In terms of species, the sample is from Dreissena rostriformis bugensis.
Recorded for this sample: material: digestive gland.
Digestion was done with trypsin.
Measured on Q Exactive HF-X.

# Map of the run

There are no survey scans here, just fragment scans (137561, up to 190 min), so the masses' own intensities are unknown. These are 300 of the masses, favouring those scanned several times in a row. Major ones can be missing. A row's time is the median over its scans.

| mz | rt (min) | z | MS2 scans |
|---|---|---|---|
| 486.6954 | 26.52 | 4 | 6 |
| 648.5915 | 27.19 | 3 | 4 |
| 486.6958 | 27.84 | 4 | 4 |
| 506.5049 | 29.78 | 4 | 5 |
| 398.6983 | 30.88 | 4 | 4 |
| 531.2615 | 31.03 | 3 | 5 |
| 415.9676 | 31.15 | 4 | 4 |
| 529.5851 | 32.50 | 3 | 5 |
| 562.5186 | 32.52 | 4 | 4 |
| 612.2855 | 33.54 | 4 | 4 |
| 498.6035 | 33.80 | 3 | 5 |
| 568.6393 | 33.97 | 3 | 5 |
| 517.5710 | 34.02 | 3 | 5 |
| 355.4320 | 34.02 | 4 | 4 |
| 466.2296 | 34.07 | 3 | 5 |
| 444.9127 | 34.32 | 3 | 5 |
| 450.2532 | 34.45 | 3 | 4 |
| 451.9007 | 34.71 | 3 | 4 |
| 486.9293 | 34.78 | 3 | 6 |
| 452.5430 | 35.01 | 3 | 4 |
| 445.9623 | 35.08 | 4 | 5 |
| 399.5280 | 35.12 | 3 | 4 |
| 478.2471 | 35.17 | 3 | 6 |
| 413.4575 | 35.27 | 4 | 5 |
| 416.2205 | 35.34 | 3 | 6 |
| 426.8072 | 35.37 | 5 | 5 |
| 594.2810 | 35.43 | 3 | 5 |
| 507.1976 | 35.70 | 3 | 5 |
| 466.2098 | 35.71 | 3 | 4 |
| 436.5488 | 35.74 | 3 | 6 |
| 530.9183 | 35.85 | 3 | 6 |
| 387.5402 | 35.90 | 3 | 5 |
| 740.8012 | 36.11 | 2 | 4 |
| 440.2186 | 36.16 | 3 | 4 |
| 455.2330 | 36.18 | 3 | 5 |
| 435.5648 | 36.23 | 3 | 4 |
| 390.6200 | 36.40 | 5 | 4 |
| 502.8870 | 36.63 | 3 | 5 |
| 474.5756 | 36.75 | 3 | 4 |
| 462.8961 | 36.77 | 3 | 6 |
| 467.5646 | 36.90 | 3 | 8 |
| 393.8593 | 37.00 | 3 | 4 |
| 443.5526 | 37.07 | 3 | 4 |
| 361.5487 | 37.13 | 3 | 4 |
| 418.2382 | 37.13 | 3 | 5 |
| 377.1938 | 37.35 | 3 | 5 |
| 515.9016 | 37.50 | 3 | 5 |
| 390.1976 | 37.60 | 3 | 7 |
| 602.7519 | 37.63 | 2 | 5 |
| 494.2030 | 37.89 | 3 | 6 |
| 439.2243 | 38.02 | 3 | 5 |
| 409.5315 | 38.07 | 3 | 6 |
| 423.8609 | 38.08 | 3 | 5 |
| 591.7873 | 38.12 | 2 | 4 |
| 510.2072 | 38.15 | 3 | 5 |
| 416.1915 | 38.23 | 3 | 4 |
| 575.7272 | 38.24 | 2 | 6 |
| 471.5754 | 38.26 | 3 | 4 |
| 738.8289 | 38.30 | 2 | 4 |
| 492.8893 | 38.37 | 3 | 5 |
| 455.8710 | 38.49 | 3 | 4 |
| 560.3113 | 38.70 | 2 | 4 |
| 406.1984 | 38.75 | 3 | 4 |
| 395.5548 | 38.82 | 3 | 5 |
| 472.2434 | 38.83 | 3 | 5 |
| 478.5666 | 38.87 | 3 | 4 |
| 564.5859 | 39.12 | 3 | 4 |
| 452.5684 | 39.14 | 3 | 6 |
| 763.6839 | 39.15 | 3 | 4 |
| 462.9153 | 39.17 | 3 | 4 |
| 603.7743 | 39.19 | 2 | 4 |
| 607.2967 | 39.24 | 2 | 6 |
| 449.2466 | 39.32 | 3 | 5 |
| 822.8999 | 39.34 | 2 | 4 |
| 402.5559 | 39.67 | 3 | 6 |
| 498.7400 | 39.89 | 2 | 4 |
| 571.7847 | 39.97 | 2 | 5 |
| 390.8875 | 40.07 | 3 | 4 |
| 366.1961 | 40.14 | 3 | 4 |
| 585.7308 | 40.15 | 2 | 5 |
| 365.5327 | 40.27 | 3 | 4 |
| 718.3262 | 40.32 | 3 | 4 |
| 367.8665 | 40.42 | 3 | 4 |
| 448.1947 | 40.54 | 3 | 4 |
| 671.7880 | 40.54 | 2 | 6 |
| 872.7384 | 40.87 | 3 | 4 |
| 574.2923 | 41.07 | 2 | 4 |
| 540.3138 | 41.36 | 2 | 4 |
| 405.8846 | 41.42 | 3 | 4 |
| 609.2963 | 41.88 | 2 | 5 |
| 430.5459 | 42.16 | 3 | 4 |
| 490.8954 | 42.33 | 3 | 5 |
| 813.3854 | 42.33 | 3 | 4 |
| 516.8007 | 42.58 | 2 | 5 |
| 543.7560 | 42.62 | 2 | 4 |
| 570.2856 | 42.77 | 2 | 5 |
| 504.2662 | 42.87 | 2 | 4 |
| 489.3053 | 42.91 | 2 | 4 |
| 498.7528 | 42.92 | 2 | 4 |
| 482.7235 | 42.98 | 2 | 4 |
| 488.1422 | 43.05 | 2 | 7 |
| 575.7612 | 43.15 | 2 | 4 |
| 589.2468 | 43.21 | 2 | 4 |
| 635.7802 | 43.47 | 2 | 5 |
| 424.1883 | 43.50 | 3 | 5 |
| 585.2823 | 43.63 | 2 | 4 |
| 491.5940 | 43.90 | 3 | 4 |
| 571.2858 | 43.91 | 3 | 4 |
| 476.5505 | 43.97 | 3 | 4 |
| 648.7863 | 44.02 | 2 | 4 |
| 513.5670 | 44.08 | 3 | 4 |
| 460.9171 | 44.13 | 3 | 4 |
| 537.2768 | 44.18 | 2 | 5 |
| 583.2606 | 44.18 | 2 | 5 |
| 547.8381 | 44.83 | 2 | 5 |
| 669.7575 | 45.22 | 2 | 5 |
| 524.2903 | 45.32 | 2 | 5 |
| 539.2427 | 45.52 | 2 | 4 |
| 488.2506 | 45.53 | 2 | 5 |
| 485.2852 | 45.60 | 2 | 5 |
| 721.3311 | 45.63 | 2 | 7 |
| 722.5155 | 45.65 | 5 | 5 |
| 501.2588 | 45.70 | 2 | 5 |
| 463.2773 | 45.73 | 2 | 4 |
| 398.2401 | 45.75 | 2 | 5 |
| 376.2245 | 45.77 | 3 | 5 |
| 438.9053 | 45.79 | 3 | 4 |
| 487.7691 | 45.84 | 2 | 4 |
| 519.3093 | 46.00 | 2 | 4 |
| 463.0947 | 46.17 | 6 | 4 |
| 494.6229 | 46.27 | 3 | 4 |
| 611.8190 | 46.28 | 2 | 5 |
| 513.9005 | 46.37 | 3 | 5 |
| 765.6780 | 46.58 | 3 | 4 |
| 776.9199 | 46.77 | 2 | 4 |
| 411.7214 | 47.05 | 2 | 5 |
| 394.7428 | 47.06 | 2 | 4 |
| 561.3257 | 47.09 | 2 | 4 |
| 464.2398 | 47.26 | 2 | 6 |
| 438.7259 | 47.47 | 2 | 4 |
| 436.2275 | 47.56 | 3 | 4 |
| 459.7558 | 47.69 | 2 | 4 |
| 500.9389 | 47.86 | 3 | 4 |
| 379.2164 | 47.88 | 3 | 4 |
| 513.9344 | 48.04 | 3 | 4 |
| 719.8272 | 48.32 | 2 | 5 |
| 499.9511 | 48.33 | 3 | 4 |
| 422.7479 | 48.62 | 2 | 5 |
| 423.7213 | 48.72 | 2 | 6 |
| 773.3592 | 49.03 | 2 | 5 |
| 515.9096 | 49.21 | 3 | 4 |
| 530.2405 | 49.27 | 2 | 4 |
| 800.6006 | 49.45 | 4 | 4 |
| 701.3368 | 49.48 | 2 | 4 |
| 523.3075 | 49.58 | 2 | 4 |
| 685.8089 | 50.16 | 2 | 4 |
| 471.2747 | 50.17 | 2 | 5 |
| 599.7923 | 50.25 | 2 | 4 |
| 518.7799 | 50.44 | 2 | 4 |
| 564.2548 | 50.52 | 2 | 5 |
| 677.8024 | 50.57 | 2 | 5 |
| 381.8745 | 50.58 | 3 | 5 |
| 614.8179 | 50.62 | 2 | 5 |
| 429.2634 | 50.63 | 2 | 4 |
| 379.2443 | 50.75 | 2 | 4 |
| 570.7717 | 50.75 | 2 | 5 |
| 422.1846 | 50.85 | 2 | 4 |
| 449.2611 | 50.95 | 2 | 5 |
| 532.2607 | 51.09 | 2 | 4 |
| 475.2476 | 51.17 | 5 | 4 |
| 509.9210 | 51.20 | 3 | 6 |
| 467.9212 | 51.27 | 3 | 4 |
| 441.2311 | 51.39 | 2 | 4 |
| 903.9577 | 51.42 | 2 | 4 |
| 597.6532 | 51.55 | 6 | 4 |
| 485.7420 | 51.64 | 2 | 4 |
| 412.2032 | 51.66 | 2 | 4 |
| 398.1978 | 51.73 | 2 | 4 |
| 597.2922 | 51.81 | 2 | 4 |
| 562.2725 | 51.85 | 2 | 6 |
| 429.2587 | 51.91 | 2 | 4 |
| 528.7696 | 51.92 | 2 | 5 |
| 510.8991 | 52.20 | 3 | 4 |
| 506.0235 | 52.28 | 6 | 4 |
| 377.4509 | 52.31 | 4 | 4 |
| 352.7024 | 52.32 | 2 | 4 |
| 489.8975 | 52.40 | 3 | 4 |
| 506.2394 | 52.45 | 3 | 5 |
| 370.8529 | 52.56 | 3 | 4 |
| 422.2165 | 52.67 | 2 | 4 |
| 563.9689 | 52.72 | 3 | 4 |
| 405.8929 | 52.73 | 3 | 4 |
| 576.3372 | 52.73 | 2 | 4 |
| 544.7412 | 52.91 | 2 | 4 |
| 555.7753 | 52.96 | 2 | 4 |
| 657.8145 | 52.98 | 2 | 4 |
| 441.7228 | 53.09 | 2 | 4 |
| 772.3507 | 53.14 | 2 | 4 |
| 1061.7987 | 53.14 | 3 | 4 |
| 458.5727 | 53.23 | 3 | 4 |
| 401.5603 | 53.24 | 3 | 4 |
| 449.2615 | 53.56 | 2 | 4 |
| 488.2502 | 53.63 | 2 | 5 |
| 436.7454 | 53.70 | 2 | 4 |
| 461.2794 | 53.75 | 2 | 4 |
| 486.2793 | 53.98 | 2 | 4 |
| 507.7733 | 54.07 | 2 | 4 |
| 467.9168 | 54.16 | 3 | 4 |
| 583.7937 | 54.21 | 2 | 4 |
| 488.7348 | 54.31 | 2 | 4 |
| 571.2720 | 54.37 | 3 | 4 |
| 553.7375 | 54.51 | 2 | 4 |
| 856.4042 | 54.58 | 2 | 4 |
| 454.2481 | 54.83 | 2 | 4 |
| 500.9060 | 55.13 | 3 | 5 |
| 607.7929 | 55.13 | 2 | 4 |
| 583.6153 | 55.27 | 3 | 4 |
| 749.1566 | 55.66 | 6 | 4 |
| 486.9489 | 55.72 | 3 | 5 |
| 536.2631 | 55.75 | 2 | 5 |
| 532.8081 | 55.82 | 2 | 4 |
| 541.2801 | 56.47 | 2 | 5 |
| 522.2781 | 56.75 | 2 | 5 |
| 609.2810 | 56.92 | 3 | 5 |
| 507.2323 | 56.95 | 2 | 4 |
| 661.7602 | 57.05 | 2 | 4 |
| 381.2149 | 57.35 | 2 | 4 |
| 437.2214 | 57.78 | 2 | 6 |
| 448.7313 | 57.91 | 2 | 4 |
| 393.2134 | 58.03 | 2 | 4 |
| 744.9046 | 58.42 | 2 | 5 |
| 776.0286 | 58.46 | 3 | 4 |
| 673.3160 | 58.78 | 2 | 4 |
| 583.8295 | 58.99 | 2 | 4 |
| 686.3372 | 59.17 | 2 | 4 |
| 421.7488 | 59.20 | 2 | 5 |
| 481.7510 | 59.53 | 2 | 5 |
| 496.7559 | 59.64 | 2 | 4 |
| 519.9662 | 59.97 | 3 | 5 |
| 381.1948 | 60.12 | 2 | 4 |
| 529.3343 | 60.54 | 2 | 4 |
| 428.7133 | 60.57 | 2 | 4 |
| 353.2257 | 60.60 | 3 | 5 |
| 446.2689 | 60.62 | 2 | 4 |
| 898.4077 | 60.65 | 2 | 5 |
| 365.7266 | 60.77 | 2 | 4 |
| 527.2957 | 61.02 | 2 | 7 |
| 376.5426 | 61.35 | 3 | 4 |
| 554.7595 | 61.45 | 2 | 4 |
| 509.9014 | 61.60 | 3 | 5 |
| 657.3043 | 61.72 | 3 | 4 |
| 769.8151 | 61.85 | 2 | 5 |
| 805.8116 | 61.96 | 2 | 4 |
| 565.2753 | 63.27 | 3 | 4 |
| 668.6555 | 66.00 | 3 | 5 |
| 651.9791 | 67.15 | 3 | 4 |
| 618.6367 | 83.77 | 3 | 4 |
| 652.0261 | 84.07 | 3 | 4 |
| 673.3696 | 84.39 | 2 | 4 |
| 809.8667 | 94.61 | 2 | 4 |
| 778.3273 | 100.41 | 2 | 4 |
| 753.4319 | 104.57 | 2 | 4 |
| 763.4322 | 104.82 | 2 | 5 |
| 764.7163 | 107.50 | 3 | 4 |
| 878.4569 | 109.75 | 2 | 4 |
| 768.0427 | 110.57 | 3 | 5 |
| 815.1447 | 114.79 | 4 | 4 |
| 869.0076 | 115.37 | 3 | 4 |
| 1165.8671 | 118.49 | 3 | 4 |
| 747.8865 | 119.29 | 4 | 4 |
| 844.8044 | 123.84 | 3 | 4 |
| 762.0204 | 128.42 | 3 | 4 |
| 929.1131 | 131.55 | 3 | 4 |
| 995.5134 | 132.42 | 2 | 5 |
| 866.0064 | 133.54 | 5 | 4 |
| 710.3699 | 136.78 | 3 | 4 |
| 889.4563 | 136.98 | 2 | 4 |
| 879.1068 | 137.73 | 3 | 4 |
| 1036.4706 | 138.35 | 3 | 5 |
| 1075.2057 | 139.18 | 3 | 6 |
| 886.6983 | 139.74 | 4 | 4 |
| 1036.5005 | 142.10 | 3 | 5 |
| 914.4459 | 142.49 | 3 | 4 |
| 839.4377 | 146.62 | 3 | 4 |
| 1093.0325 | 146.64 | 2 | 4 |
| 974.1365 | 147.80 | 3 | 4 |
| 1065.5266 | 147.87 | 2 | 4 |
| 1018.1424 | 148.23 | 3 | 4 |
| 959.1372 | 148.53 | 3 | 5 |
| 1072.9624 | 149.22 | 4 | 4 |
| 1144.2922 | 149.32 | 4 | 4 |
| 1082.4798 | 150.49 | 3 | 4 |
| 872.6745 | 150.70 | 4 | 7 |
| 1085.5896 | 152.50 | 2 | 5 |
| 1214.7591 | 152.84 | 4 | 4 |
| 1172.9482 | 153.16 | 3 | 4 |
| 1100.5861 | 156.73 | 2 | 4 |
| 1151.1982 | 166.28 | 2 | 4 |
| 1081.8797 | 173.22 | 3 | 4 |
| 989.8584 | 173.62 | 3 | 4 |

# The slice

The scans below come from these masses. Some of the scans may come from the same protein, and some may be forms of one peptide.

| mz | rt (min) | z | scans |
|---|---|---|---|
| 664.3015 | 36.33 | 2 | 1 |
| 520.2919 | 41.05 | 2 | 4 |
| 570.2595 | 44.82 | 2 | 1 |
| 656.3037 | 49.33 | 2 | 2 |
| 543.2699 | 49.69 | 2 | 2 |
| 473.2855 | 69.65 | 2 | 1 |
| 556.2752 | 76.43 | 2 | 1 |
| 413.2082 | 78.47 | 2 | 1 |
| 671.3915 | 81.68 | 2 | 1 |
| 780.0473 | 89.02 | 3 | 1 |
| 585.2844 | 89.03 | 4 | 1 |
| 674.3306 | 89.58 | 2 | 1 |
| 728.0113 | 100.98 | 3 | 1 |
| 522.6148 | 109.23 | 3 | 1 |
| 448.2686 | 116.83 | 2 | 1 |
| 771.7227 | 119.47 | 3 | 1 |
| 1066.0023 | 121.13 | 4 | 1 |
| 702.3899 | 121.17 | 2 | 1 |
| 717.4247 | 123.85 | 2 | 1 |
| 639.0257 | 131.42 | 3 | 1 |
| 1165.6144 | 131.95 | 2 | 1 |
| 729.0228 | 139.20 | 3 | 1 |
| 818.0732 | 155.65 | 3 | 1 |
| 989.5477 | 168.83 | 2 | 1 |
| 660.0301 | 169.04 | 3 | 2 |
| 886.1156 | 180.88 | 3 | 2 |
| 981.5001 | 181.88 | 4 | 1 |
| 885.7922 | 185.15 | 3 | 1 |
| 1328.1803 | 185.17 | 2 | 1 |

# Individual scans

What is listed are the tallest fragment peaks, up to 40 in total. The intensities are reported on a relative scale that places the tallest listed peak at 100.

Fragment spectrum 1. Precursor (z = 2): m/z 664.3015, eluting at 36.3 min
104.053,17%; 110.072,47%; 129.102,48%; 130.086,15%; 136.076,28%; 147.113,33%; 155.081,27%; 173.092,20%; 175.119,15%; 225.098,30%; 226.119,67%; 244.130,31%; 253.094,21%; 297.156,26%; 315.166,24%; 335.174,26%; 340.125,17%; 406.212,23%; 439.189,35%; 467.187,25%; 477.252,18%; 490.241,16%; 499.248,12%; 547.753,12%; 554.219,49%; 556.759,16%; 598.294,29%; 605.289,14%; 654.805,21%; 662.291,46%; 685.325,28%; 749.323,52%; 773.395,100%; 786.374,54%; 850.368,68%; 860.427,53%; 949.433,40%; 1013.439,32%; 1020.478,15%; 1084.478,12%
Proposed peptides:
1) ATAAYTSPEM[Oxidation]NR	very strong
Source protein: Choice-of-anchor I domain-containing protein (DPMN_115199, A0A9D4QSF2, Dreissena polymorpha)
Identified fragments:
y1: 175.12
y5: 662.29
y6: 749.32
y7: 850.37
y8: 1013.44
y9: 1084.48
b2: 173.09
b3: 244.13
b4: 315.17
y5-CH4SO: 598.29
y6-CH4SO: 685.33
y7-CH4SO: 786.37
y8-CH4SO: 949.43
y9-CH4SO: 1020.48
b2-H2O: 155.08
b3-H2O: 226.12
b4-H2O: 297.16
imm(M): 104.05
imm(Y): 136.08

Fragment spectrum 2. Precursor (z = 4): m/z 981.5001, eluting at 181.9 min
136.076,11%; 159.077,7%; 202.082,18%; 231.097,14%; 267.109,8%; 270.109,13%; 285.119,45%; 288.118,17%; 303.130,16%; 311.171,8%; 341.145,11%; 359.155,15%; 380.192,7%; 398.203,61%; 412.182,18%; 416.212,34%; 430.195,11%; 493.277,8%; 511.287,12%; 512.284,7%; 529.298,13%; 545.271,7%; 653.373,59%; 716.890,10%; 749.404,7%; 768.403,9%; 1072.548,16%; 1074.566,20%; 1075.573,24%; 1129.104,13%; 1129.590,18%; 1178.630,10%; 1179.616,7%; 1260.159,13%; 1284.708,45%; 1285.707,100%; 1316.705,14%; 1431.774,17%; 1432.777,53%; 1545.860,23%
Proposed peptides:
1) ASEGAAYDP[Oxidation]VNSILYVIGSTSHLMHAIDIIDPANPVR	moderate
Source protein: Choice-of-anchor I domain-containing protein (DPMN_115199, A0A9D4QSF2, Dreissena polymorpha), if the peptide is right
Identified fragments:
y6: 653.37
y7: 768.40
y20 2+: 1072.55
y21 2+: 1129.10
y22 2+: 1178.63
y23 2+: 1260.16
y24 2+: 1316.71
b2: 159.08
b3: 288.12
b3-H2O: 270.11
internal NPV: 311.17
internal PANP: 380.19
imm(Y): 136.08

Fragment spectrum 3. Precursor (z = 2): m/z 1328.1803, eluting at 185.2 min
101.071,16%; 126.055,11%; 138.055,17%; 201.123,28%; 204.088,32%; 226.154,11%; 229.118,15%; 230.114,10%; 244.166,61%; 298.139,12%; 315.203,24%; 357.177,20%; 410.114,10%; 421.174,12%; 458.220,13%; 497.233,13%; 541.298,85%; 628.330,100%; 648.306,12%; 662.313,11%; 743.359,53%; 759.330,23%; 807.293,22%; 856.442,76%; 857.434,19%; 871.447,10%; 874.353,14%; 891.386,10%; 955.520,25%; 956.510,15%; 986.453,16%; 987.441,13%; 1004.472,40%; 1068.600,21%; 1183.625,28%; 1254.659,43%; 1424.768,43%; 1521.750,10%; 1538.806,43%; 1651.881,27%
Proposed peptides:
1) DIQTGFDNLLNGLADLVIDSPEAPK	very strong
Source protein: Programmed cell death protein 4 (DPMN_027313, A0A9D4LV15, Dreissena polymorpha)
Identified fragments:
y2: 244.17
y3: 315.20
y5: 541.30
y6: 628.33
y7: 743.36
y8: 856.44
y9: 955.52
y10: 1068.60
y11: 1183.63
y12: 1254.66
y14: 1424.77
y15: 1538.81
y16: 1651.88
b2: 229.12
b3: 357.18
b4: 458.22
b6: 662.31
b8: 891.39
b9: 1004.47
y2-H2O: 226.15
b5-H2O: 497.23
b7-H2O: 759.33
b8-NH3: 874.35
b9-H2O: 986.45
b9-NH3: 987.44
a2: 201.12
internal QT: 230.11
internal PEA: 298.14
internal TGFD: 421.17
imm(Q): 101.07

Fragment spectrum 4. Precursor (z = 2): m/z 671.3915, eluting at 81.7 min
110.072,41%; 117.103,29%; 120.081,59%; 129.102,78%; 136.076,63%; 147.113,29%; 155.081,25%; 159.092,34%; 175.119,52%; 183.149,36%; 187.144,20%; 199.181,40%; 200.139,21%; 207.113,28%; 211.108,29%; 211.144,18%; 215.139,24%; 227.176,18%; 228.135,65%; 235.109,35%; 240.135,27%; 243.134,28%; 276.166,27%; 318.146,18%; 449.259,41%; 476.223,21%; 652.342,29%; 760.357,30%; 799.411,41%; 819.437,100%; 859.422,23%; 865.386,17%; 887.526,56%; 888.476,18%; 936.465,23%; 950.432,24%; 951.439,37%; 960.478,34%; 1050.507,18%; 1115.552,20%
Proposed peptides:
1) LLNNPAAVTSLTK	strong
Source protein: CARD domain-containing protein (DPMN_190014, A0A9D4DU63, Dreissena polymorpha)
Identified fragments:
y1: 147.11
y9: 887.53
b2: 227.18
y1-H2O: 129.10
a2: 199.18

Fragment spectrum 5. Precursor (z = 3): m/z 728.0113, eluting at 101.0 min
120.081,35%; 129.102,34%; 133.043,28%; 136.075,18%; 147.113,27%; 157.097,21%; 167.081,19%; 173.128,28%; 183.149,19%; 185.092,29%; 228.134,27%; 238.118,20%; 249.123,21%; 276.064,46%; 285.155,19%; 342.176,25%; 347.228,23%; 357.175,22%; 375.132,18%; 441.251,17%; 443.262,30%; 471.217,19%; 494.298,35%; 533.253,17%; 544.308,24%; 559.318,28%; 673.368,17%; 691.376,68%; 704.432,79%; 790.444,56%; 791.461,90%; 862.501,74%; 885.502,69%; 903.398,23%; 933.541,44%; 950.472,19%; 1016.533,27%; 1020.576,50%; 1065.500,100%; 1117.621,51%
Proposed peptides:
1) SLYEHC[Carbamidomethyl]IITPEQMTQGFK	weak
Source protein: Programmed cell death protein 4 (DPMN_027313, A0A9D4LV15, Dreissena polymorpha), if the peptide is right
Identified fragments:
y1: 147.11
y9: 1065.50
y9 2+: 533.25
b7: 903.40
y1-H2O: 129.10
a2: 173.13
imm(F): 120.08
imm(C(cam)): 133.04
imm(Y): 136.08

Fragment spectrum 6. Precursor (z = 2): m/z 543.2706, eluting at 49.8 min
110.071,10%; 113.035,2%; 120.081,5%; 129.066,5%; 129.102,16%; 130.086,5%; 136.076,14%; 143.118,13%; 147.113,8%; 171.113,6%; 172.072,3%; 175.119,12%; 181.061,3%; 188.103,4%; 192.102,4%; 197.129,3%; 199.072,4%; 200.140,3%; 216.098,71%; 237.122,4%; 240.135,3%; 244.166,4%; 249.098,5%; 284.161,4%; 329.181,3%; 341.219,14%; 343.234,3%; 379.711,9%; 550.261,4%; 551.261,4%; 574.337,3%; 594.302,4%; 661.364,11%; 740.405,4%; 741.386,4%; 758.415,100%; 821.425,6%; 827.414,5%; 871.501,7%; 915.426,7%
Proposed peptides:
1) AVADDC[Carbamidomethyl]LPPK	strong
Source protein: Programmed cell death protein 4 (DPMN_027313, A0A9D4LV15, Dreissena polymorpha)
Identified fragments:
y1: 147.11
y2: 244.17
y3: 341.22
y8: 915.43
b2: 171.11
y1-H2O: 129.10
y1-NH3: 130.09
a2: 143.12
Looks chimeric with: TNIPSNTAIR (2+), giving y1 175.12, b2 216.10, b3 329.18, y6 661.36, y7 758.42, y8 871.50

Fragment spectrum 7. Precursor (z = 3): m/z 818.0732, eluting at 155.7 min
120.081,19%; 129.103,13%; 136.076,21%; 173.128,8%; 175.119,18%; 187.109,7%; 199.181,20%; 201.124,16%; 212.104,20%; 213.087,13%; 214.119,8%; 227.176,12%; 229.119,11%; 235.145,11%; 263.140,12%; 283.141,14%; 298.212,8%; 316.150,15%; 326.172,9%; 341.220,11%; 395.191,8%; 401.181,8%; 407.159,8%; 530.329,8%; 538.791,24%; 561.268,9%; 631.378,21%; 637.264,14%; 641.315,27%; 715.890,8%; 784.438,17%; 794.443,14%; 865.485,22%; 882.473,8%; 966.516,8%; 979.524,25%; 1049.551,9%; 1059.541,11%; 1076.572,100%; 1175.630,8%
Proposed peptides:
1) VYENMPDISLDVPNAYTLLER	very strong
Source protein: Programmed cell death protein 4 (DPMN_027313, A0A9D4LV15, Dreissena polymorpha)
Identified fragments:
y1: 175.12
y4: 530.33
y5: 631.38
y6: 794.44
y7: 865.49
y8: 979.52
y9: 1076.57
y9 2+: 538.79
y10: 1175.63
b2: 263.14
b5: 637.26
y9-NH3: 1059.54
a2: 235.15
internal IS-CO: 173.13
internal LL-CO: 199.18
internal IS: 201.12
internal PN: 212.10
internal PD: 213.09
internal LL: 227.18
internal DI: 229.12
internal PNA: 283.14
internal DIS: 316.15
internal PDI: 326.17
internal YEN: 407.16
internal PDISLD: 641.32
imm(Y): 136.08

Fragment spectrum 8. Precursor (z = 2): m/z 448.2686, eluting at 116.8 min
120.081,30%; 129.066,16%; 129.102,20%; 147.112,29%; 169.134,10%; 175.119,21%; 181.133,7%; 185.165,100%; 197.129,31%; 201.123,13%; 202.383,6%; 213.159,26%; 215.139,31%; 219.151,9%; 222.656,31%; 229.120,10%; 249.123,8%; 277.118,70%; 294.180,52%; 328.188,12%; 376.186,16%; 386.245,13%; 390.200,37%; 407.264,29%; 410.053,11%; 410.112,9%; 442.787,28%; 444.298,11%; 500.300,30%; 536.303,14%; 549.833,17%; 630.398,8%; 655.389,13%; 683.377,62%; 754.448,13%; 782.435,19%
Proposed peptides:
1) IVFELFK	strong
Source protein: Peptidyl-prolyl cis-trans isomerase (DPMN_100766, A0A9D4LJU8, Dreissena polymorpha)
Identified fragments:
y1: 147.11
y2: 294.18
y3: 407.26
y4: 536.30
y5: 683.38
b2: 213.16
y1-H2O: 129.10
a2: 185.17
internal FE-CO: 249.12
internal FE: 277.12
internal VFE: 376.19
internal FEL: 390.20
imm(F): 120.08

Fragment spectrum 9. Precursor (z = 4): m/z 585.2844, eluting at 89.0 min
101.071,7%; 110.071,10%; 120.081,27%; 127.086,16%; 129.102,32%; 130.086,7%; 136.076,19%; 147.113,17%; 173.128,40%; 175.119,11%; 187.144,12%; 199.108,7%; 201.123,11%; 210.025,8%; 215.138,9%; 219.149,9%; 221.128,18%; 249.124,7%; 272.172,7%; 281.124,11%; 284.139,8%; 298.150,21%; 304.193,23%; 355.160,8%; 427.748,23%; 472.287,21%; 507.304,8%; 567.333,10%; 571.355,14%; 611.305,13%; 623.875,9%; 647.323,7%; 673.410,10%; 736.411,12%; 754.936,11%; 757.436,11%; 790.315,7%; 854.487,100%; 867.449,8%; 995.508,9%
Proposed peptides:
1) SLYEHC[Carbamidomethyl]IITPEQMTQGFKR	strong
Source protein: Programmed cell death protein 4 (DPMN_027313, A0A9D4LV15, Dreissena polymorpha)
Identified fragments:
y1: 175.12
y4: 507.30
y6: 736.41
y7: 867.45
y8: 995.51
y10 2+: 611.31
b2: 201.12
b6: 790.32
a2: 173.13
internal PEQ: 355.16
imm(Q): 101.07
imm(H): 110.07
imm(F): 120.08
imm(Y): 136.08

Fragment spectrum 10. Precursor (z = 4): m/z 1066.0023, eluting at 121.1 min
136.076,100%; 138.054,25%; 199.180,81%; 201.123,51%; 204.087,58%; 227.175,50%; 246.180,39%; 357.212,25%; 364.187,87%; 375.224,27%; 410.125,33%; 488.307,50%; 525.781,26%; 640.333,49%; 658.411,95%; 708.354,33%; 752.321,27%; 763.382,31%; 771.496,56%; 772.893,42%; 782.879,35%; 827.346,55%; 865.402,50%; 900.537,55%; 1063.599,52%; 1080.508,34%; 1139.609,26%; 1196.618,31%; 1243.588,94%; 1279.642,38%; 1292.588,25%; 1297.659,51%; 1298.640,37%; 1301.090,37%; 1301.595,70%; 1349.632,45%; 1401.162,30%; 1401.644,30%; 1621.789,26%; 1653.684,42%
Proposed peptides: no confident match

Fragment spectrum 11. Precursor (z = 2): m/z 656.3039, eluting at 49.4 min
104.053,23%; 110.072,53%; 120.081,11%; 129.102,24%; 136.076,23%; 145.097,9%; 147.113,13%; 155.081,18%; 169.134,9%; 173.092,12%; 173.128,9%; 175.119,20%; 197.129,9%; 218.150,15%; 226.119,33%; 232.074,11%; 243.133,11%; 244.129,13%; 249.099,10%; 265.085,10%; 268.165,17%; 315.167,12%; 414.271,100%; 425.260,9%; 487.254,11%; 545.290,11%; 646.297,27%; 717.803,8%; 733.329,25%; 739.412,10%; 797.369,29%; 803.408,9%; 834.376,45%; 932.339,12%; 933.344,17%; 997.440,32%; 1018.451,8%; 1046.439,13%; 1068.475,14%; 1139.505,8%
Relative to scan 1, the neutral mass is about 16.00 Da lighter. Shared peaks include scan 1's b2, b3, b4 and y1. Shifted by that mass: that scan's y5 to 646.30, y6 to 733.33, y7 to 834.38, y8 to 997.44, y9 to 1068.48.
Proposed peptides:
1) ATAAYTSPEMNR	very strong
Source protein: Choice-of-anchor I domain-containing protein (DPMN_115199, A0A9D4QSF2, Dreissena polymorpha)
Identified fragments:
y1: 175.12
y5: 646.30
y6: 733.33
y7: 834.38
y8: 997.44
y9: 1068.48
y10: 1139.51
b2: 173.09
b3: 244.13
b4: 315.17
b2-H2O: 155.08
b3-H2O: 226.12
a2: 145.10
imm(M): 104.05
imm(Y): 136.08

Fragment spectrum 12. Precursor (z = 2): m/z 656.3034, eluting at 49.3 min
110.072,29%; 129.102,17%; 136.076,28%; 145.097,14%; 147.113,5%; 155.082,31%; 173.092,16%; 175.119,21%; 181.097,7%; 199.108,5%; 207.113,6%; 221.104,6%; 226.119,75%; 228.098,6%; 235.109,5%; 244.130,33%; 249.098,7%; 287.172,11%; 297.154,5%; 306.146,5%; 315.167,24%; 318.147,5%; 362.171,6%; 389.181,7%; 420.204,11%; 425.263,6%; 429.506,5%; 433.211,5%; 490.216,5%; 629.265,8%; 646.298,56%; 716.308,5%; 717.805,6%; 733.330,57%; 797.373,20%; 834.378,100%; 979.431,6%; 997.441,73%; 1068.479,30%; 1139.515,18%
The same precursor as scan 11 and at about the same time. Shared peaks include scan 11's b4, y1, y5, y6, y7, y8, y9 and y10.
Proposed peptides:
1) ATAAYTSPEMNR	very strong
Source protein: Choice-of-anchor I domain-containing protein (DPMN_115199, A0A9D4QSF2, Dreissena polymorpha)
Identified fragments:
y1: 175.12
y3: 420.20
y5: 646.30
y6: 733.33
y7: 834.38
y8: 997.44
y9: 1068.48
y10: 1139.52
b2: 173.09
b3: 244.13
b4: 315.17
y6-NH3: 716.31
y8-H2O: 979.43
y8-H2O 2+: 490.22
b2-H2O: 155.08
b3-H2O: 226.12
b4-H2O: 297.15
a2: 145.10
a4: 287.17
internal AY-CO: 207.11
internal AY: 235.11
internal AAY: 306.15
imm(Y): 136.08

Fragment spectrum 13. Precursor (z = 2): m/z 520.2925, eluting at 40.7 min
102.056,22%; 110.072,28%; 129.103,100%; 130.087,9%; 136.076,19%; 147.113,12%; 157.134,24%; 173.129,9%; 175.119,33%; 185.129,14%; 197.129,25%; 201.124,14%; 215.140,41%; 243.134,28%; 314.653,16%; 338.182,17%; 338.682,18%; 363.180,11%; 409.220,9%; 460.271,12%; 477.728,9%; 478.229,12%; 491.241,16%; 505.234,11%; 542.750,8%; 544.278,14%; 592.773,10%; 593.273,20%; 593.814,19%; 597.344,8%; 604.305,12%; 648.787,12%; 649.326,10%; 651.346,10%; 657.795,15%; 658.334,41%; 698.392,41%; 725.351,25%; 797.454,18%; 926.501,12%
Proposed peptides: no confident match

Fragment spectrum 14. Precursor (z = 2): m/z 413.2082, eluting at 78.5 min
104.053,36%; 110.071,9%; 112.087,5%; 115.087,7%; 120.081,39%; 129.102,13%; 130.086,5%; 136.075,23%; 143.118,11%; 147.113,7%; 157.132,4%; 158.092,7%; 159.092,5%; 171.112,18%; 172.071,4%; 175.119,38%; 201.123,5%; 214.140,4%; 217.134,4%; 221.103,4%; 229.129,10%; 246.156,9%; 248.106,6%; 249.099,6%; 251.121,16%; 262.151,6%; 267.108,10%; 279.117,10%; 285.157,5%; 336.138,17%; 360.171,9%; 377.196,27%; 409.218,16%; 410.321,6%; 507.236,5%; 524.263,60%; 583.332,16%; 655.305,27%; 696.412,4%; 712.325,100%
Proposed peptides:
1) LGMFMAR	very strong
Source protein: Programmed cell death protein 4 (DPMN_027313, A0A9D4LV15, Dreissena polymorpha)
Identified fragments:
y1: 175.12
y2: 246.16
y3: 377.20
y4: 524.26
y5: 655.31
y6: 712.33
b2: 171.11
y1-NH3: 158.09
y2-NH3: 229.13
y3-NH3: 360.17
y4-NH3: 507.24
a2: 143.12
internal MF-CO: 251.12
internal MF: 279.12
internal GMF: 336.14
imm(M): 104.05
imm(R-NH3): 112.09
imm(F): 120.08

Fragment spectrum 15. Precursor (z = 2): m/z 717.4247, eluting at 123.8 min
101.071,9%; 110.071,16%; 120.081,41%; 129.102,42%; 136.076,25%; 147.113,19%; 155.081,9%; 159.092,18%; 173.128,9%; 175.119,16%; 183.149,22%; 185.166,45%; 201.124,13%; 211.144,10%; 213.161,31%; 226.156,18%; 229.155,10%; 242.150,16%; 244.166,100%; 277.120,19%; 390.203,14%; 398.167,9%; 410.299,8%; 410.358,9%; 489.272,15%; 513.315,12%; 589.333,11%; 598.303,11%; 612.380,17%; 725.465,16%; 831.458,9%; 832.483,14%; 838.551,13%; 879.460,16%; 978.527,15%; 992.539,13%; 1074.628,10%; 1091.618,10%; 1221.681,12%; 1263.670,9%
Compared with scan 8, this peptide measures about 538.31 Da heavier. The peaks in common include that scan's b2 and y1. Moved by the same mass: scan 8's y2 to 832.48 (y7 here), y4 to 1074.63 (y9 here), y5 to 1221.68 (y10 here).
Proposed peptides:
1) IVFELFKDVVPK	very strong
Source protein: Peptidyl-prolyl cis-trans isomerase (DPMN_100766, A0A9D4LJU8, Dreissena polymorpha)
Identified fragments:
y1: 147.11
y2: 244.17
y7: 832.48
y9: 1074.63
y10: 1221.68
b2: 213.16
b4: 489.27
b8: 992.54
b9: 1091.62
y1-H2O: 129.10
y2-H2O: 226.16
a2: 185.17
internal FE: 277.12
internal FEL: 390.20
imm(F): 120.08

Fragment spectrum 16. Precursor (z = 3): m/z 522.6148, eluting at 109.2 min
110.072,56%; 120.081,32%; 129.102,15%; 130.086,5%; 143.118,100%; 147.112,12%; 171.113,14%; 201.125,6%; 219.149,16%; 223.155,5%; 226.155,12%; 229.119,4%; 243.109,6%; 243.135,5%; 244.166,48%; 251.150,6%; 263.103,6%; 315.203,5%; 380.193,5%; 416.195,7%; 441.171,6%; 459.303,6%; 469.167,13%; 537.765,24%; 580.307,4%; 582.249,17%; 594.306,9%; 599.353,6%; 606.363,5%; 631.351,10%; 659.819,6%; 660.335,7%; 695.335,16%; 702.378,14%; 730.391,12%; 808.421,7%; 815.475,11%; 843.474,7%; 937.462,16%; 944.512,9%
Proposed peptides:
1) VFFDIEIAGDKVGR	strong
Source protein: Peptidyl-prolyl cis-trans isomerase (DPMN_100766, A0A9D4LJU8, Dreissena polymorpha)
Identified fragments:
y4: 459.30
y6: 631.35
y7: 702.38
y8: 815.48
y9: 944.51
a2: 219.15
imm(F): 120.08

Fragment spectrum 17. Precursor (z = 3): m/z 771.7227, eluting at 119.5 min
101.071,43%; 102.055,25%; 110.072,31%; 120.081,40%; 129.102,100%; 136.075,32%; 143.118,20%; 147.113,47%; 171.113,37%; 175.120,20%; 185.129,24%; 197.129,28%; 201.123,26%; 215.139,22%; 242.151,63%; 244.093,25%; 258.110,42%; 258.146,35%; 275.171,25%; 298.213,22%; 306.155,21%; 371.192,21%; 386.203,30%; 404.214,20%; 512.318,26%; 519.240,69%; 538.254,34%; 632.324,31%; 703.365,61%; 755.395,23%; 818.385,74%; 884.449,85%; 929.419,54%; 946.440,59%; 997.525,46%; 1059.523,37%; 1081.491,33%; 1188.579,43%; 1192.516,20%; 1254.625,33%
Proposed peptides:
1) KVQGVENELQEIQDAIDEQK	very strong
Source protein: Major facilitator superfamily (MFS) profile domain-containing protein (DPMN_120819, A0A9D4GP16, Dreissena polymorpha)
Identified fragments:
y1: 147.11
y2: 275.17
y3: 404.21
y4: 519.24
y5: 632.32
y6: 703.37
y7: 818.39
y8: 946.44
y9: 1059.52
y10: 1188.58
b5: 512.32
b7: 755.40
b8: 884.45
b9: 997.53
b11: 1254.63
y1-H2O: 129.10
y2-NH3: 258.15
y3-H2O: 386.20
y8-NH3: 929.42
internal AI: 185.13
internal LQ: 242.15
internal EN: 244.09
internal QE: 258.11
internal ELQ: 371.19
imm(Q): 101.07
imm(E): 102.06

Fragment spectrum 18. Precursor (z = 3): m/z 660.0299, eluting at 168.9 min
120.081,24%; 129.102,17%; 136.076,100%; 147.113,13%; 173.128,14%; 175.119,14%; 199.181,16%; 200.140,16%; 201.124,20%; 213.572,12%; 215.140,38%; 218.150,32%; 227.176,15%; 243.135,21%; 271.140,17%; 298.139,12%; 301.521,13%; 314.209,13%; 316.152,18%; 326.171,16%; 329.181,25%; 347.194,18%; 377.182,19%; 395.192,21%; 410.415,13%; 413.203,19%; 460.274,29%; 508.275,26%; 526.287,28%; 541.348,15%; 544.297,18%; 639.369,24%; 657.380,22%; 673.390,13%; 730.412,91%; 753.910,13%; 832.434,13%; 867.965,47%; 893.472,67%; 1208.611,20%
Proposed peptides:
1) ELTSILISDLYGNVLEAK	very strong
Source protein: Programmed cell death protein 4 (DPMN_027313, A0A9D4LV15, Dreissena polymorpha)
Identified fragments:
y1: 147.11
y2: 218.15
y3: 347.19
y4: 460.27
y6: 673.39
y7: 730.41
y8: 893.47
y11: 1208.61
b2: 243.14
b5: 544.30
b6: 657.38
y1-H2O: 129.10
y2-H2O: 200.14
y2-NH3: 201.12
y3-H2O: 329.18
b3-H2O: 326.17
b4-H2O: 413.20
b5-H2O: 526.29
b6-H2O: 639.37
a2: 215.14
internal IL-CO: 199.18
internal IL: 227.18
internal GNV: 271.14
internal ISD-H2O: 298.14
internal SIL: 314.21
internal ISD: 316.15
imm(Y): 136.08

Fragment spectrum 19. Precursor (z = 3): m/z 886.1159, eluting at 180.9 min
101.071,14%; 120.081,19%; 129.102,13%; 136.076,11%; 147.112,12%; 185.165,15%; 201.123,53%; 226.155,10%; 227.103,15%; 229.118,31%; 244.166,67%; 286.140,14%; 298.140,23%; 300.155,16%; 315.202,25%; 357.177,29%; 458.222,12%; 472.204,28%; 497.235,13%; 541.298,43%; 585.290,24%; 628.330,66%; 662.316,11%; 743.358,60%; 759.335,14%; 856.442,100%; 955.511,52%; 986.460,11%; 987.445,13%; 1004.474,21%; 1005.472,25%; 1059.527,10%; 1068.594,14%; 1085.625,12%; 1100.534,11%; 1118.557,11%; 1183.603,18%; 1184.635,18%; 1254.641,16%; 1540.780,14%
Relative to scan 3, the neutral mass is about 0.98 Da heavier. Recurring here: scan 3's y2, y3, y5, y6, y7, y8, y9 and y10.
Proposed peptides:
1) DIQTGFDNLLN[Deamidated]GLADLVIDSPEAPK	strong
Source protein: Programmed cell death protein 4 (DPMN_027313, A0A9D4LV15, Dreissena polymorpha)
Identified fragments:
y1: 147.11
y2: 244.17
y3: 315.20
y5: 541.30
y6: 628.33
y7: 743.36
y8: 856.44
y9: 955.51
y10: 1068.59
b2: 229.12
b3: 357.18
b4: 458.22
b6: 662.32
b9: 1004.47
y1-H2O: 129.10
y2-H2O: 226.16
b5-H2O: 497.24
b7-H2O: 759.34
b9-H2O: 986.46
b9-NH3: 987.45
b10-NH3: 1100.53
a2: 201.12
internal PE: 227.10
internal LN[Deamidated]G: 286.14
internal PEA: 298.14
internal LAD: 300.16
imm(Q): 101.07
imm(F): 120.08
b9 isotope: 1005.47

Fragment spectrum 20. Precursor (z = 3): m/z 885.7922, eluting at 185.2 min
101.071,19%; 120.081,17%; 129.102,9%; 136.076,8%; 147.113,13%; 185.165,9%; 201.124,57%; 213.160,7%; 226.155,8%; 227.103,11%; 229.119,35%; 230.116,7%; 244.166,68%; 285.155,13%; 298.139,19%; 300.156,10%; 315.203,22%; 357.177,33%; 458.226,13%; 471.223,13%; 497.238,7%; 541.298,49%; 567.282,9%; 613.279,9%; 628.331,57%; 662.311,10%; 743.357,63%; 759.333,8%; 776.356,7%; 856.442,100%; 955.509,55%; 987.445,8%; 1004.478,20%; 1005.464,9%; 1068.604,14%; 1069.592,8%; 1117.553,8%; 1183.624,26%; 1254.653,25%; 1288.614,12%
The same neutral mass as scan 3, in a different charge state and at about the same time. The peaks in common include scan 3's y5, y6, y7, y8, y9, y10, y11 and y12.
Proposed peptides:
1) DIQTGFDNLLNGLADLVIDSPEAPK	very strong
Source protein: Programmed cell death protein 4 (DPMN_027313, A0A9D4LV15, Dreissena polymorpha)
Identified fragments:
y1: 147.11
y2: 244.17
y3: 315.20
y5: 541.30
y6: 628.33
y7: 743.36
y8: 856.44
y9: 955.51
y10: 1068.60
y11: 1183.62
y12: 1254.65
b2: 229.12
b3: 357.18
b4: 458.23
b6: 662.31
b9: 1004.48
b10: 1117.55
b12: 1288.61
y1-H2O: 129.10
y2-H2O: 226.16
b5-H2O: 497.24
b7-H2O: 759.33
b9-NH3: 987.45
a2: 201.12
internal LV-CO: 185.17
internal LV: 213.16
internal PE: 227.10
internal QT: 230.12
internal LNG: 285.16
internal PEA: 298.14
internal LAD: 300.16
imm(Q): 101.07
imm(F): 120.08

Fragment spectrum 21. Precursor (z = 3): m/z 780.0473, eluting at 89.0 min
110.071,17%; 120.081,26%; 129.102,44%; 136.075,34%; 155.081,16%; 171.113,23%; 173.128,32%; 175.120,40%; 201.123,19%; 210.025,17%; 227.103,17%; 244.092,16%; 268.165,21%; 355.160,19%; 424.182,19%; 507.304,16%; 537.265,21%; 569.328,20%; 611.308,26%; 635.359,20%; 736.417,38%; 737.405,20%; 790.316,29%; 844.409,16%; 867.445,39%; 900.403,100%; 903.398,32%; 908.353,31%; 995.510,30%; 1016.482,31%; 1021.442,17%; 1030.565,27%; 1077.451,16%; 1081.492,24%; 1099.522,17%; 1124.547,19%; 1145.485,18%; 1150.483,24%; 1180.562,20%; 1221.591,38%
Same neutral mass as scan 9, in a different charge state and at about the same time. The peaks in common include that scan's b2, b6, y1, y4, y6, y7, y8 and y10 2+.
Proposed peptides:
1) SLYEHC[Carbamidomethyl]IITPEQMTQGFKR	very strong
Source protein: Programmed cell death protein 4 (DPMN_027313, A0A9D4LV15, Dreissena polymorpha)
Identified fragments:
y1: 175.12
y4: 507.30
y5: 635.36
y6: 736.42
y7: 867.45
y8: 995.51
y9: 1124.55
y10: 1221.59
y10 2+: 611.31
b2: 201.12
b6: 790.32
b7: 903.40
b8: 1016.48
b9-H2O: 1099.52
a2: 173.13
internal PE: 227.10
internal PEQ: 355.16
imm(H): 110.07
imm(F): 120.08
imm(Y): 136.08

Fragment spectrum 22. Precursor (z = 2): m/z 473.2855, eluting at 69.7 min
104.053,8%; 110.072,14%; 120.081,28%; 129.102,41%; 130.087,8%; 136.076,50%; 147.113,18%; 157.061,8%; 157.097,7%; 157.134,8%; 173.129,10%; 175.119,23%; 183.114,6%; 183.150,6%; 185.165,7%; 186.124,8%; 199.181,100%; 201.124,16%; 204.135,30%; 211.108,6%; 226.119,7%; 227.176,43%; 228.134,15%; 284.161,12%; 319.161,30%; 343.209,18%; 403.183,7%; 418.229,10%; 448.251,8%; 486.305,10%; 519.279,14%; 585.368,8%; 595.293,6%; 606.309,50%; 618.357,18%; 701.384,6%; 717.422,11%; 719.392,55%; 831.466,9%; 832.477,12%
Proposed peptides:
1) LLISTVDGK	very strong
Source protein: Choice-of-anchor I domain-containing protein (DPMN_115199, A0A9D4QSF2, Dreissena polymorpha)
Identified fragments:
y1: 147.11
y2: 204.14
y3: 319.16
y4: 418.23
y5: 519.28
y6: 606.31
y7: 719.39
y8: 832.48
b2: 227.18
y1-H2O: 129.10
y1-NH3: 130.09
y2-H2O: 186.12
y7-H2O: 701.38
a2: 199.18
internal IS-CO: 173.13
internal IS-H2O: 183.11
internal IS: 201.12
internal STVD: 403.18

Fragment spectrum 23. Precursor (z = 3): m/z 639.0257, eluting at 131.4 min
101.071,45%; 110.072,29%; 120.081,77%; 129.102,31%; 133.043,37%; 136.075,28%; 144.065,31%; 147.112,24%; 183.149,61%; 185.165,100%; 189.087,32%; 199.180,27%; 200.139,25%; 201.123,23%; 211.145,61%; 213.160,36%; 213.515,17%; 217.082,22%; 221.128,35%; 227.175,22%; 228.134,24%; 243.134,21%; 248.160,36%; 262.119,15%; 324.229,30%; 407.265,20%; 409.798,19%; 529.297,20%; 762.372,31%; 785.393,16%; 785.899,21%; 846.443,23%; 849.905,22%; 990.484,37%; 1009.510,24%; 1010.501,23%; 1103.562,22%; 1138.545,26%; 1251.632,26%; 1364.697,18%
Proposed peptides:
1) IVQPIILEYFNHSITK	very strong
Source protein: Programmed cell death protein 4 (DPMN_027313, A0A9D4LV15, Dreissena polymorpha)
Identified fragments:
y1: 147.11
y2: 248.16
y7: 846.44
y8: 1009.51
y9: 1138.55
y10: 1251.63
b2: 213.16
y1-H2O: 129.10
a2: 185.17
internal PII: 324.23
imm(Q): 101.07
imm(H): 110.07
imm(F): 120.08
imm(Y): 136.08

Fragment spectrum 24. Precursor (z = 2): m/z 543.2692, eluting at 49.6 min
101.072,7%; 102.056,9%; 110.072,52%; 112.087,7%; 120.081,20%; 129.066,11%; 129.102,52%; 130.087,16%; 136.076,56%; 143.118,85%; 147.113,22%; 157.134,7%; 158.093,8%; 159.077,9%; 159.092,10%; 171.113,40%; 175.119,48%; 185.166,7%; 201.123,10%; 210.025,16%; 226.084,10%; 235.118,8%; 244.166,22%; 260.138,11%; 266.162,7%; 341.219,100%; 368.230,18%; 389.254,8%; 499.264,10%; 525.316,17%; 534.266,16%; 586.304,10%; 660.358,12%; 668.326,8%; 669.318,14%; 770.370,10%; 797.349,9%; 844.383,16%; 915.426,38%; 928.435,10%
Same precursor as scan 6 and at about the same time. Recurring here: scan 6's b2, y1, y2, y3 and y8.
Proposed peptides:
1) AVADDC[Carbamidomethyl]LPPK	very strong
Source protein: Programmed cell death protein 4 (DPMN_027313, A0A9D4LV15, Dreissena polymorpha)
Identified fragments:
y1: 147.11
y2: 244.17
y3: 341.22
y7: 844.38
y8: 915.43
b2: 171.11
y1-H2O: 129.10
y1-NH3: 130.09
a2: 143.12
parent-H2O 2+: 534.27

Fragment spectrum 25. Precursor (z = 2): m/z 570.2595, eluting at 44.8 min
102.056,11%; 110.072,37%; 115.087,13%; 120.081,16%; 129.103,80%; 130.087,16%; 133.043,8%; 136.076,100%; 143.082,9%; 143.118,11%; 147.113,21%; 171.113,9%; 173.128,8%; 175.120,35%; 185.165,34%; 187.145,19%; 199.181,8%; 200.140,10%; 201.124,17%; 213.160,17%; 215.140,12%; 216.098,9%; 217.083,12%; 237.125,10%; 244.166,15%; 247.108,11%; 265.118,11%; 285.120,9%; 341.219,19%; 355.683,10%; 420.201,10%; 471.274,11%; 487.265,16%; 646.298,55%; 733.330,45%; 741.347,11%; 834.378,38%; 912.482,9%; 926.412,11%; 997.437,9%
Against scan 12, the neutral mass is about 172.09 Da lighter. Shared peaks include that scan's y1, y3, y5, y6, y7 and y8. Moved by the same mass: that scan's b4 to 143.08 (b2 here).
Proposed peptides:
1) AAYTSPEMNR	very strong
Source protein: Choice-of-anchor I domain-containing protein (DPMN_115199, A0A9D4QSF2, Dreissena polymorpha)
Identified fragments:
y1: 175.12
y3: 420.20
y5: 646.30
y6: 733.33
y7: 834.38
y8: 997.44
b2: 143.08
a2: 115.09
imm(E): 102.06
imm(Y): 136.08

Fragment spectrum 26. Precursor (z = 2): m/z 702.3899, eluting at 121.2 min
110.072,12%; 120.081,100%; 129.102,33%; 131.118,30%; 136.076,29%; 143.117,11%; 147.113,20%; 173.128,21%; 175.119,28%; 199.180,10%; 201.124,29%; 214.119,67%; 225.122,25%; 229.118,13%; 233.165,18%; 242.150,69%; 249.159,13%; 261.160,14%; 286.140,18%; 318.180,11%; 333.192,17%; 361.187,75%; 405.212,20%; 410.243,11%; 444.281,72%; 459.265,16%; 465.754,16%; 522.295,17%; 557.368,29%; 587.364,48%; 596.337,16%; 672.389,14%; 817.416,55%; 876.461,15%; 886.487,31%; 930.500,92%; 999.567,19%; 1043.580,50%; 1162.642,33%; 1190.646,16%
Proposed peptides:
1) IQYIDVDLPSLK	very strong
Source protein: EF-hand domain-containing protein (DPMN_142535, A0A9D4JNJ9, Dreissena polymorpha)
Identified fragments:
y1: 147.11
y4: 444.28
y5: 557.37
y6: 672.39
y8: 886.49
y9: 999.57
y10: 1162.64
b2: 242.15
b3: 405.21
y1-H2O: 129.10
b2-NH3: 225.12
imm(Y): 136.08

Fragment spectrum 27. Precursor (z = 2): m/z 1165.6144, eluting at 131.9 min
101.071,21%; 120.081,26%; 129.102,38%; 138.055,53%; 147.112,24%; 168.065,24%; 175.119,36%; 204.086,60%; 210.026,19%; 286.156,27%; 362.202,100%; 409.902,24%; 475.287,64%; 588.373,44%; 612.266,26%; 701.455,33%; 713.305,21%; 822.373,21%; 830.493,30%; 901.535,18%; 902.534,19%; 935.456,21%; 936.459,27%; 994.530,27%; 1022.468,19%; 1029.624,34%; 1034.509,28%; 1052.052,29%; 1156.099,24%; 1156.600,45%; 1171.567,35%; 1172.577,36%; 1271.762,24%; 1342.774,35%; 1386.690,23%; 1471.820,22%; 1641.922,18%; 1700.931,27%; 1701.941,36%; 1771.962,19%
Proposed peptides:
1) GAVDN[Deamidated]TATQEALEKAELLLSQK	strong
Source protein: Programmed cell death protein 4 (DPMN_027313, A0A9D4LV15, Dreissena polymorpha)
Identified fragments:
y1: 147.11
y3: 362.20
y4: 475.29
y5: 588.37
y6: 701.46
y7: 830.49
y8: 901.54
y9: 1029.62
y11: 1271.76
y12: 1342.77
y13: 1471.82
y15: 1700.93
y16: 1771.96
y18 2+: 994.53
y19 2+: 1052.05
y1-H2O: 129.10
b7-H2O: 612.27
b8-H2O: 713.31
a2: 101.07
parent-H2O 2+: 1156.60
y8 isotope: 902.53
y15 isotope: 1701.94

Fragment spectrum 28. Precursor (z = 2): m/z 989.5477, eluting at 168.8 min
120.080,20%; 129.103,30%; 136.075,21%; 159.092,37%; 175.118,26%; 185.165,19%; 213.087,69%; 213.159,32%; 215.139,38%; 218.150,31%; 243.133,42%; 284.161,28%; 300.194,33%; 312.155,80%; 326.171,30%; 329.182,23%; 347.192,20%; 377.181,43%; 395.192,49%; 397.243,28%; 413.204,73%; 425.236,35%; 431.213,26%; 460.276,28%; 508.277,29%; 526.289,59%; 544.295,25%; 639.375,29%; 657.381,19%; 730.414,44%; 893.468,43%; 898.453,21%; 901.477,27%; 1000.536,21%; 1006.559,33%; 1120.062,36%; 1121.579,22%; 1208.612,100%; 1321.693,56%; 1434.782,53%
The same neutral mass as scan 18, at another charge and at about the same time. Recurring here: that scan's b5, b6, y2, y3, y4, y7, y8 and y11.
Proposed peptides:
1) ELTSILISDLYGNVLEAK	strong
Source protein: Programmed cell death protein 4 (DPMN_027313, A0A9D4LV15, Dreissena polymorpha)
Identified fragments:
y2: 218.15
y3: 347.19
y4: 460.28
y7: 730.41
y8: 893.47
y9: 1006.56
y10: 1121.58
y11: 1208.61
y12: 1321.69
y13: 1434.78
b2: 243.13
b4: 431.21
b5: 544.30
b6: 657.38
y1-H2O: 129.10
y3-H2O: 329.18
b3-H2O: 326.17
b4-H2O: 413.20
b5-H2O: 526.29
b6-H2O: 639.38
a2: 215.14
internal VL-CO: 185.17
internal VL: 213.16
imm(Y): 136.08

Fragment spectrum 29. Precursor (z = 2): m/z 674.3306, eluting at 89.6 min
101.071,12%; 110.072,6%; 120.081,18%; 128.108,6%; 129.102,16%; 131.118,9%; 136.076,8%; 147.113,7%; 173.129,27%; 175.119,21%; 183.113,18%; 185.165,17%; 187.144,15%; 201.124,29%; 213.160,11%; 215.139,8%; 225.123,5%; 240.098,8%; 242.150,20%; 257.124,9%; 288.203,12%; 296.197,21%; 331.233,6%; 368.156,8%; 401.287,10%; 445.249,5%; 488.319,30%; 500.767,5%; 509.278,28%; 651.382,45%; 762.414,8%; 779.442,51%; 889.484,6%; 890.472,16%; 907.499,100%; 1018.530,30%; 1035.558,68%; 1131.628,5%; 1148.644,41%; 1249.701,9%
Proposed peptides:
1) TPGSQNELC[Carbamidomethyl]TLK	weak
Source protein: Mucin-2-like (DPMN_050383, A0A9D4CG10, Dreissena polymorpha), if the peptide is right
Identified fragments:
y1: 147.11
y1-H2O: 129.10
imm(Q): 101.07

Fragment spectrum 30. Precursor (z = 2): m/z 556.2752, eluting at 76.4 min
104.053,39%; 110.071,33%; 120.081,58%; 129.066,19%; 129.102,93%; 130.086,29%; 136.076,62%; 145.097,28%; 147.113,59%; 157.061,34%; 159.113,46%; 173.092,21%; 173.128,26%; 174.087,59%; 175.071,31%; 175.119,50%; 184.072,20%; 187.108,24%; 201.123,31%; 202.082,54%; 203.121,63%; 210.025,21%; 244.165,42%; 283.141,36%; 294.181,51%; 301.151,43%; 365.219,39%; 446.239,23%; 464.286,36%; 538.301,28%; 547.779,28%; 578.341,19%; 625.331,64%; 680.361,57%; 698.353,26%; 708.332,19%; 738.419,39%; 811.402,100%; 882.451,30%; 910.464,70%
Proposed peptides:
1) NSVMTDVAFK	very strong
Source protein: Programmed cell death protein 4 (DPMN_027313, A0A9D4LV15, Dreissena polymorpha)
Identified fragments:
y1: 147.11
y2: 294.18
y3: 365.22
y4: 464.29
y6: 680.36
y7: 811.40
y8: 910.46
b2: 202.08
b3: 301.15
y1-H2O: 129.10
y1-NH3: 130.09
b2-H2O: 184.07
b3-H2O: 283.14
a2: 174.09
internal SV-CO: 159.11
internal SV: 187.11
imm(M): 104.05
imm(F): 120.08

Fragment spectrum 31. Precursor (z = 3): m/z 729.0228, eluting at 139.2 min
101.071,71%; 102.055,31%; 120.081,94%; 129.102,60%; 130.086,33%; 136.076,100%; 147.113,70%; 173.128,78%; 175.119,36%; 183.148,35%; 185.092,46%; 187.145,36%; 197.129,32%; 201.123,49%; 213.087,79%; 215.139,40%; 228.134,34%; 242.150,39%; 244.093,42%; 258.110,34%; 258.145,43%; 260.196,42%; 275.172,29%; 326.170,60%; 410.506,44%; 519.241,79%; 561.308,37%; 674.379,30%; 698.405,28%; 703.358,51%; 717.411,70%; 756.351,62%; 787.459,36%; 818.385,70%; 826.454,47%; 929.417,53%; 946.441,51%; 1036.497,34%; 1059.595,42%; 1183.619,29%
Relative to scan 17, this peptide measures about 128.10 Da lighter. Shared peaks include that scan's y1, y2, y4, y6, y7 and y8. Shifted by that mass: scan 17's b8 to 756.35 (b7 here).
Proposed peptides:
1) VQGVENELQEIQDAIDEQK	strong
Source protein: Major facilitator superfamily (MFS) profile domain-containing protein (DPMN_120819, A0A9D4GP16, Dreissena polymorpha)
Identified fragments:
y1: 147.11
y2: 275.17
y4: 519.24
y6: 703.36
y7: 818.39
y8: 946.44
b2: 228.13
b7: 756.35
y1-H2O: 129.10
y1-NH3: 130.09
y2-NH3: 258.15
y8-NH3: 929.42
imm(Q): 101.07
imm(E): 102.06

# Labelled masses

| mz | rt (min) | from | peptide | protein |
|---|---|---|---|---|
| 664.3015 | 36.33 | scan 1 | ATAAYTSPEM[Oxidation]NR | Choice-of-anchor I domain-containing protein (A0A9D4QSF2) |
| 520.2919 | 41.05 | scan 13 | unknown | - |
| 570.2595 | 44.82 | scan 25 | AAYTSPEMNR | Choice-of-anchor I domain-containing protein (A0A9D4QSF2) |
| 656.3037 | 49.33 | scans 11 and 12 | ATAAYTSPEMNR | Choice-of-anchor I domain-containing protein (A0A9D4QSF2) |
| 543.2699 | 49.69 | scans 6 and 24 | AVADDC[Carbamidomethyl]LPPK | Programmed cell death protein 4 (A0A9D4LV15) |
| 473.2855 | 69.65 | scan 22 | LLISTVDGK | Choice-of-anchor I domain-containing protein (A0A9D4QSF2) |
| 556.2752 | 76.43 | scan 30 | NSVMTDVAFK | Programmed cell death protein 4 (A0A9D4LV15) |
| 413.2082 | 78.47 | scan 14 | LGMFMAR | Programmed cell death protein 4 (A0A9D4LV15) |
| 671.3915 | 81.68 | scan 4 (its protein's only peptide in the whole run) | LLNNPAAVTSLTK | CARD domain-containing protein (A0A9D4DU63) (rests on one peptide) |
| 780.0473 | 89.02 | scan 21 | SLYEHC[Carbamidomethyl]IITPEQMTQGFKR | Programmed cell death protein 4 (A0A9D4LV15) |
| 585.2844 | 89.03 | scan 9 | SLYEHC[Carbamidomethyl]IITPEQMTQGFKR | Programmed cell death protein 4 (A0A9D4LV15) |
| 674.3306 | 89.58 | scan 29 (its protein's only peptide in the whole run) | TPGSQNELC[Carbamidomethyl]TLK (uncertain) | Mucin-2-like (A0A9D4CG10), if the peptide is right (rests on one peptide) |
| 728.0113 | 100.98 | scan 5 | SLYEHC[Carbamidomethyl]IITPEQMTQGFK (uncertain) | Programmed cell death protein 4 (A0A9D4LV15), if the peptide is right |
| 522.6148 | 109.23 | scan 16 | VFFDIEIAGDKVGR | Peptidyl-prolyl cis-trans isomerase (A0A9D4LJU8) |
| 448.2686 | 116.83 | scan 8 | IVFELFK | Peptidyl-prolyl cis-trans isomerase (A0A9D4LJU8) |
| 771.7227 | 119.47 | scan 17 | KVQGVENELQEIQDAIDEQK | Major facilitator superfamily (MFS) profile domain-containing protein (A0A9D4GP16) |
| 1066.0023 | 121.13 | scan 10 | unknown | - |
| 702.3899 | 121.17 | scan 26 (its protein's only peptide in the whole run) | IQYIDVDLPSLK | EF-hand domain-containing protein (A0A9D4JNJ9) (rests on one peptide) |
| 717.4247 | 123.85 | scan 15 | IVFELFKDVVPK | Peptidyl-prolyl cis-trans isomerase (A0A9D4LJU8) |
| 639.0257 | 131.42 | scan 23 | IVQPIILEYFNHSITK | Programmed cell death protein 4 (A0A9D4LV15) |
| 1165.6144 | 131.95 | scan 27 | GAVDN[Deamidated]TATQEALEKAELLLSQK | Programmed cell death protein 4 (A0A9D4LV15) |
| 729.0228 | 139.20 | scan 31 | VQGVENELQEIQDAIDEQK | Major facilitator superfamily (MFS) profile domain-containing protein (A0A9D4GP16) |
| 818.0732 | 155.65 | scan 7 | VYENMPDISLDVPNAYTLLER | Programmed cell death protein 4 (A0A9D4LV15) |
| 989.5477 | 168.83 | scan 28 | ELTSILISDLYGNVLEAK | Programmed cell death protein 4 (A0A9D4LV15) |
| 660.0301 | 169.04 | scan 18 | ELTSILISDLYGNVLEAK | Programmed cell death protein 4 (A0A9D4LV15) |
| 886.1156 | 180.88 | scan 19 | DIQTGFDNLLN[Deamidated]GLADLVIDSPEAPK | Programmed cell death protein 4 (A0A9D4LV15) |
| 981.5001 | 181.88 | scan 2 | ASEGAAYDP[Oxidation]VNSILYVIGSTSHLMHAIDIIDPANPVR (uncertain) | Choice-of-anchor I domain-containing protein (A0A9D4QSF2), if the peptide is right |
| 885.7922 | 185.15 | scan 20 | DIQTGFDNLLNGLADLVIDSPEAPK | Programmed cell death protein 4 (A0A9D4LV15) |
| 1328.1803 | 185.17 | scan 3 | DIQTGFDNLLNGLADLVIDSPEAPK | Programmed cell death protein 4 (A0A9D4LV15) |

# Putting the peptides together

- Scans 1, 11, 12, 22 and 25: 3 peptides of Choice-of-anchor I domain-containing protein (DPMN_115199, A0A9D4QSF2, Dreissena polymorpha). These scans cover residues 378-386 and 442-453 of its 504 residues. Scan 2 may belong here too.
- Scans 3, 6, 7, 9, 14, 18, 19, 20, 21, 23, 24, 27, 28 and 30: 9 peptides of Programmed cell death protein 4 (DPMN_027313, A0A9D4LV15, Dreissena polymorpha). These scans cover residues 54-69, 104-146, 148-164, 171-192, 276-315 and 323-332 of its 356 residues. Scan 5 may belong here too.
- Scans 8, 15 and 16: 3 peptides of Peptidyl-prolyl cis-trans isomerase (DPMN_100766, A0A9D4LJU8, Dreissena polymorpha). These scans cover residues 22-47 of its 188 residues.
- Scans 17 and 31: 2 peptides of Major facilitator superfamily (MFS) profile domain-containing protein (DPMN_120819, A0A9D4GP16, Dreissena polymorpha). These scans cover residues 229-248 of its 342 residues.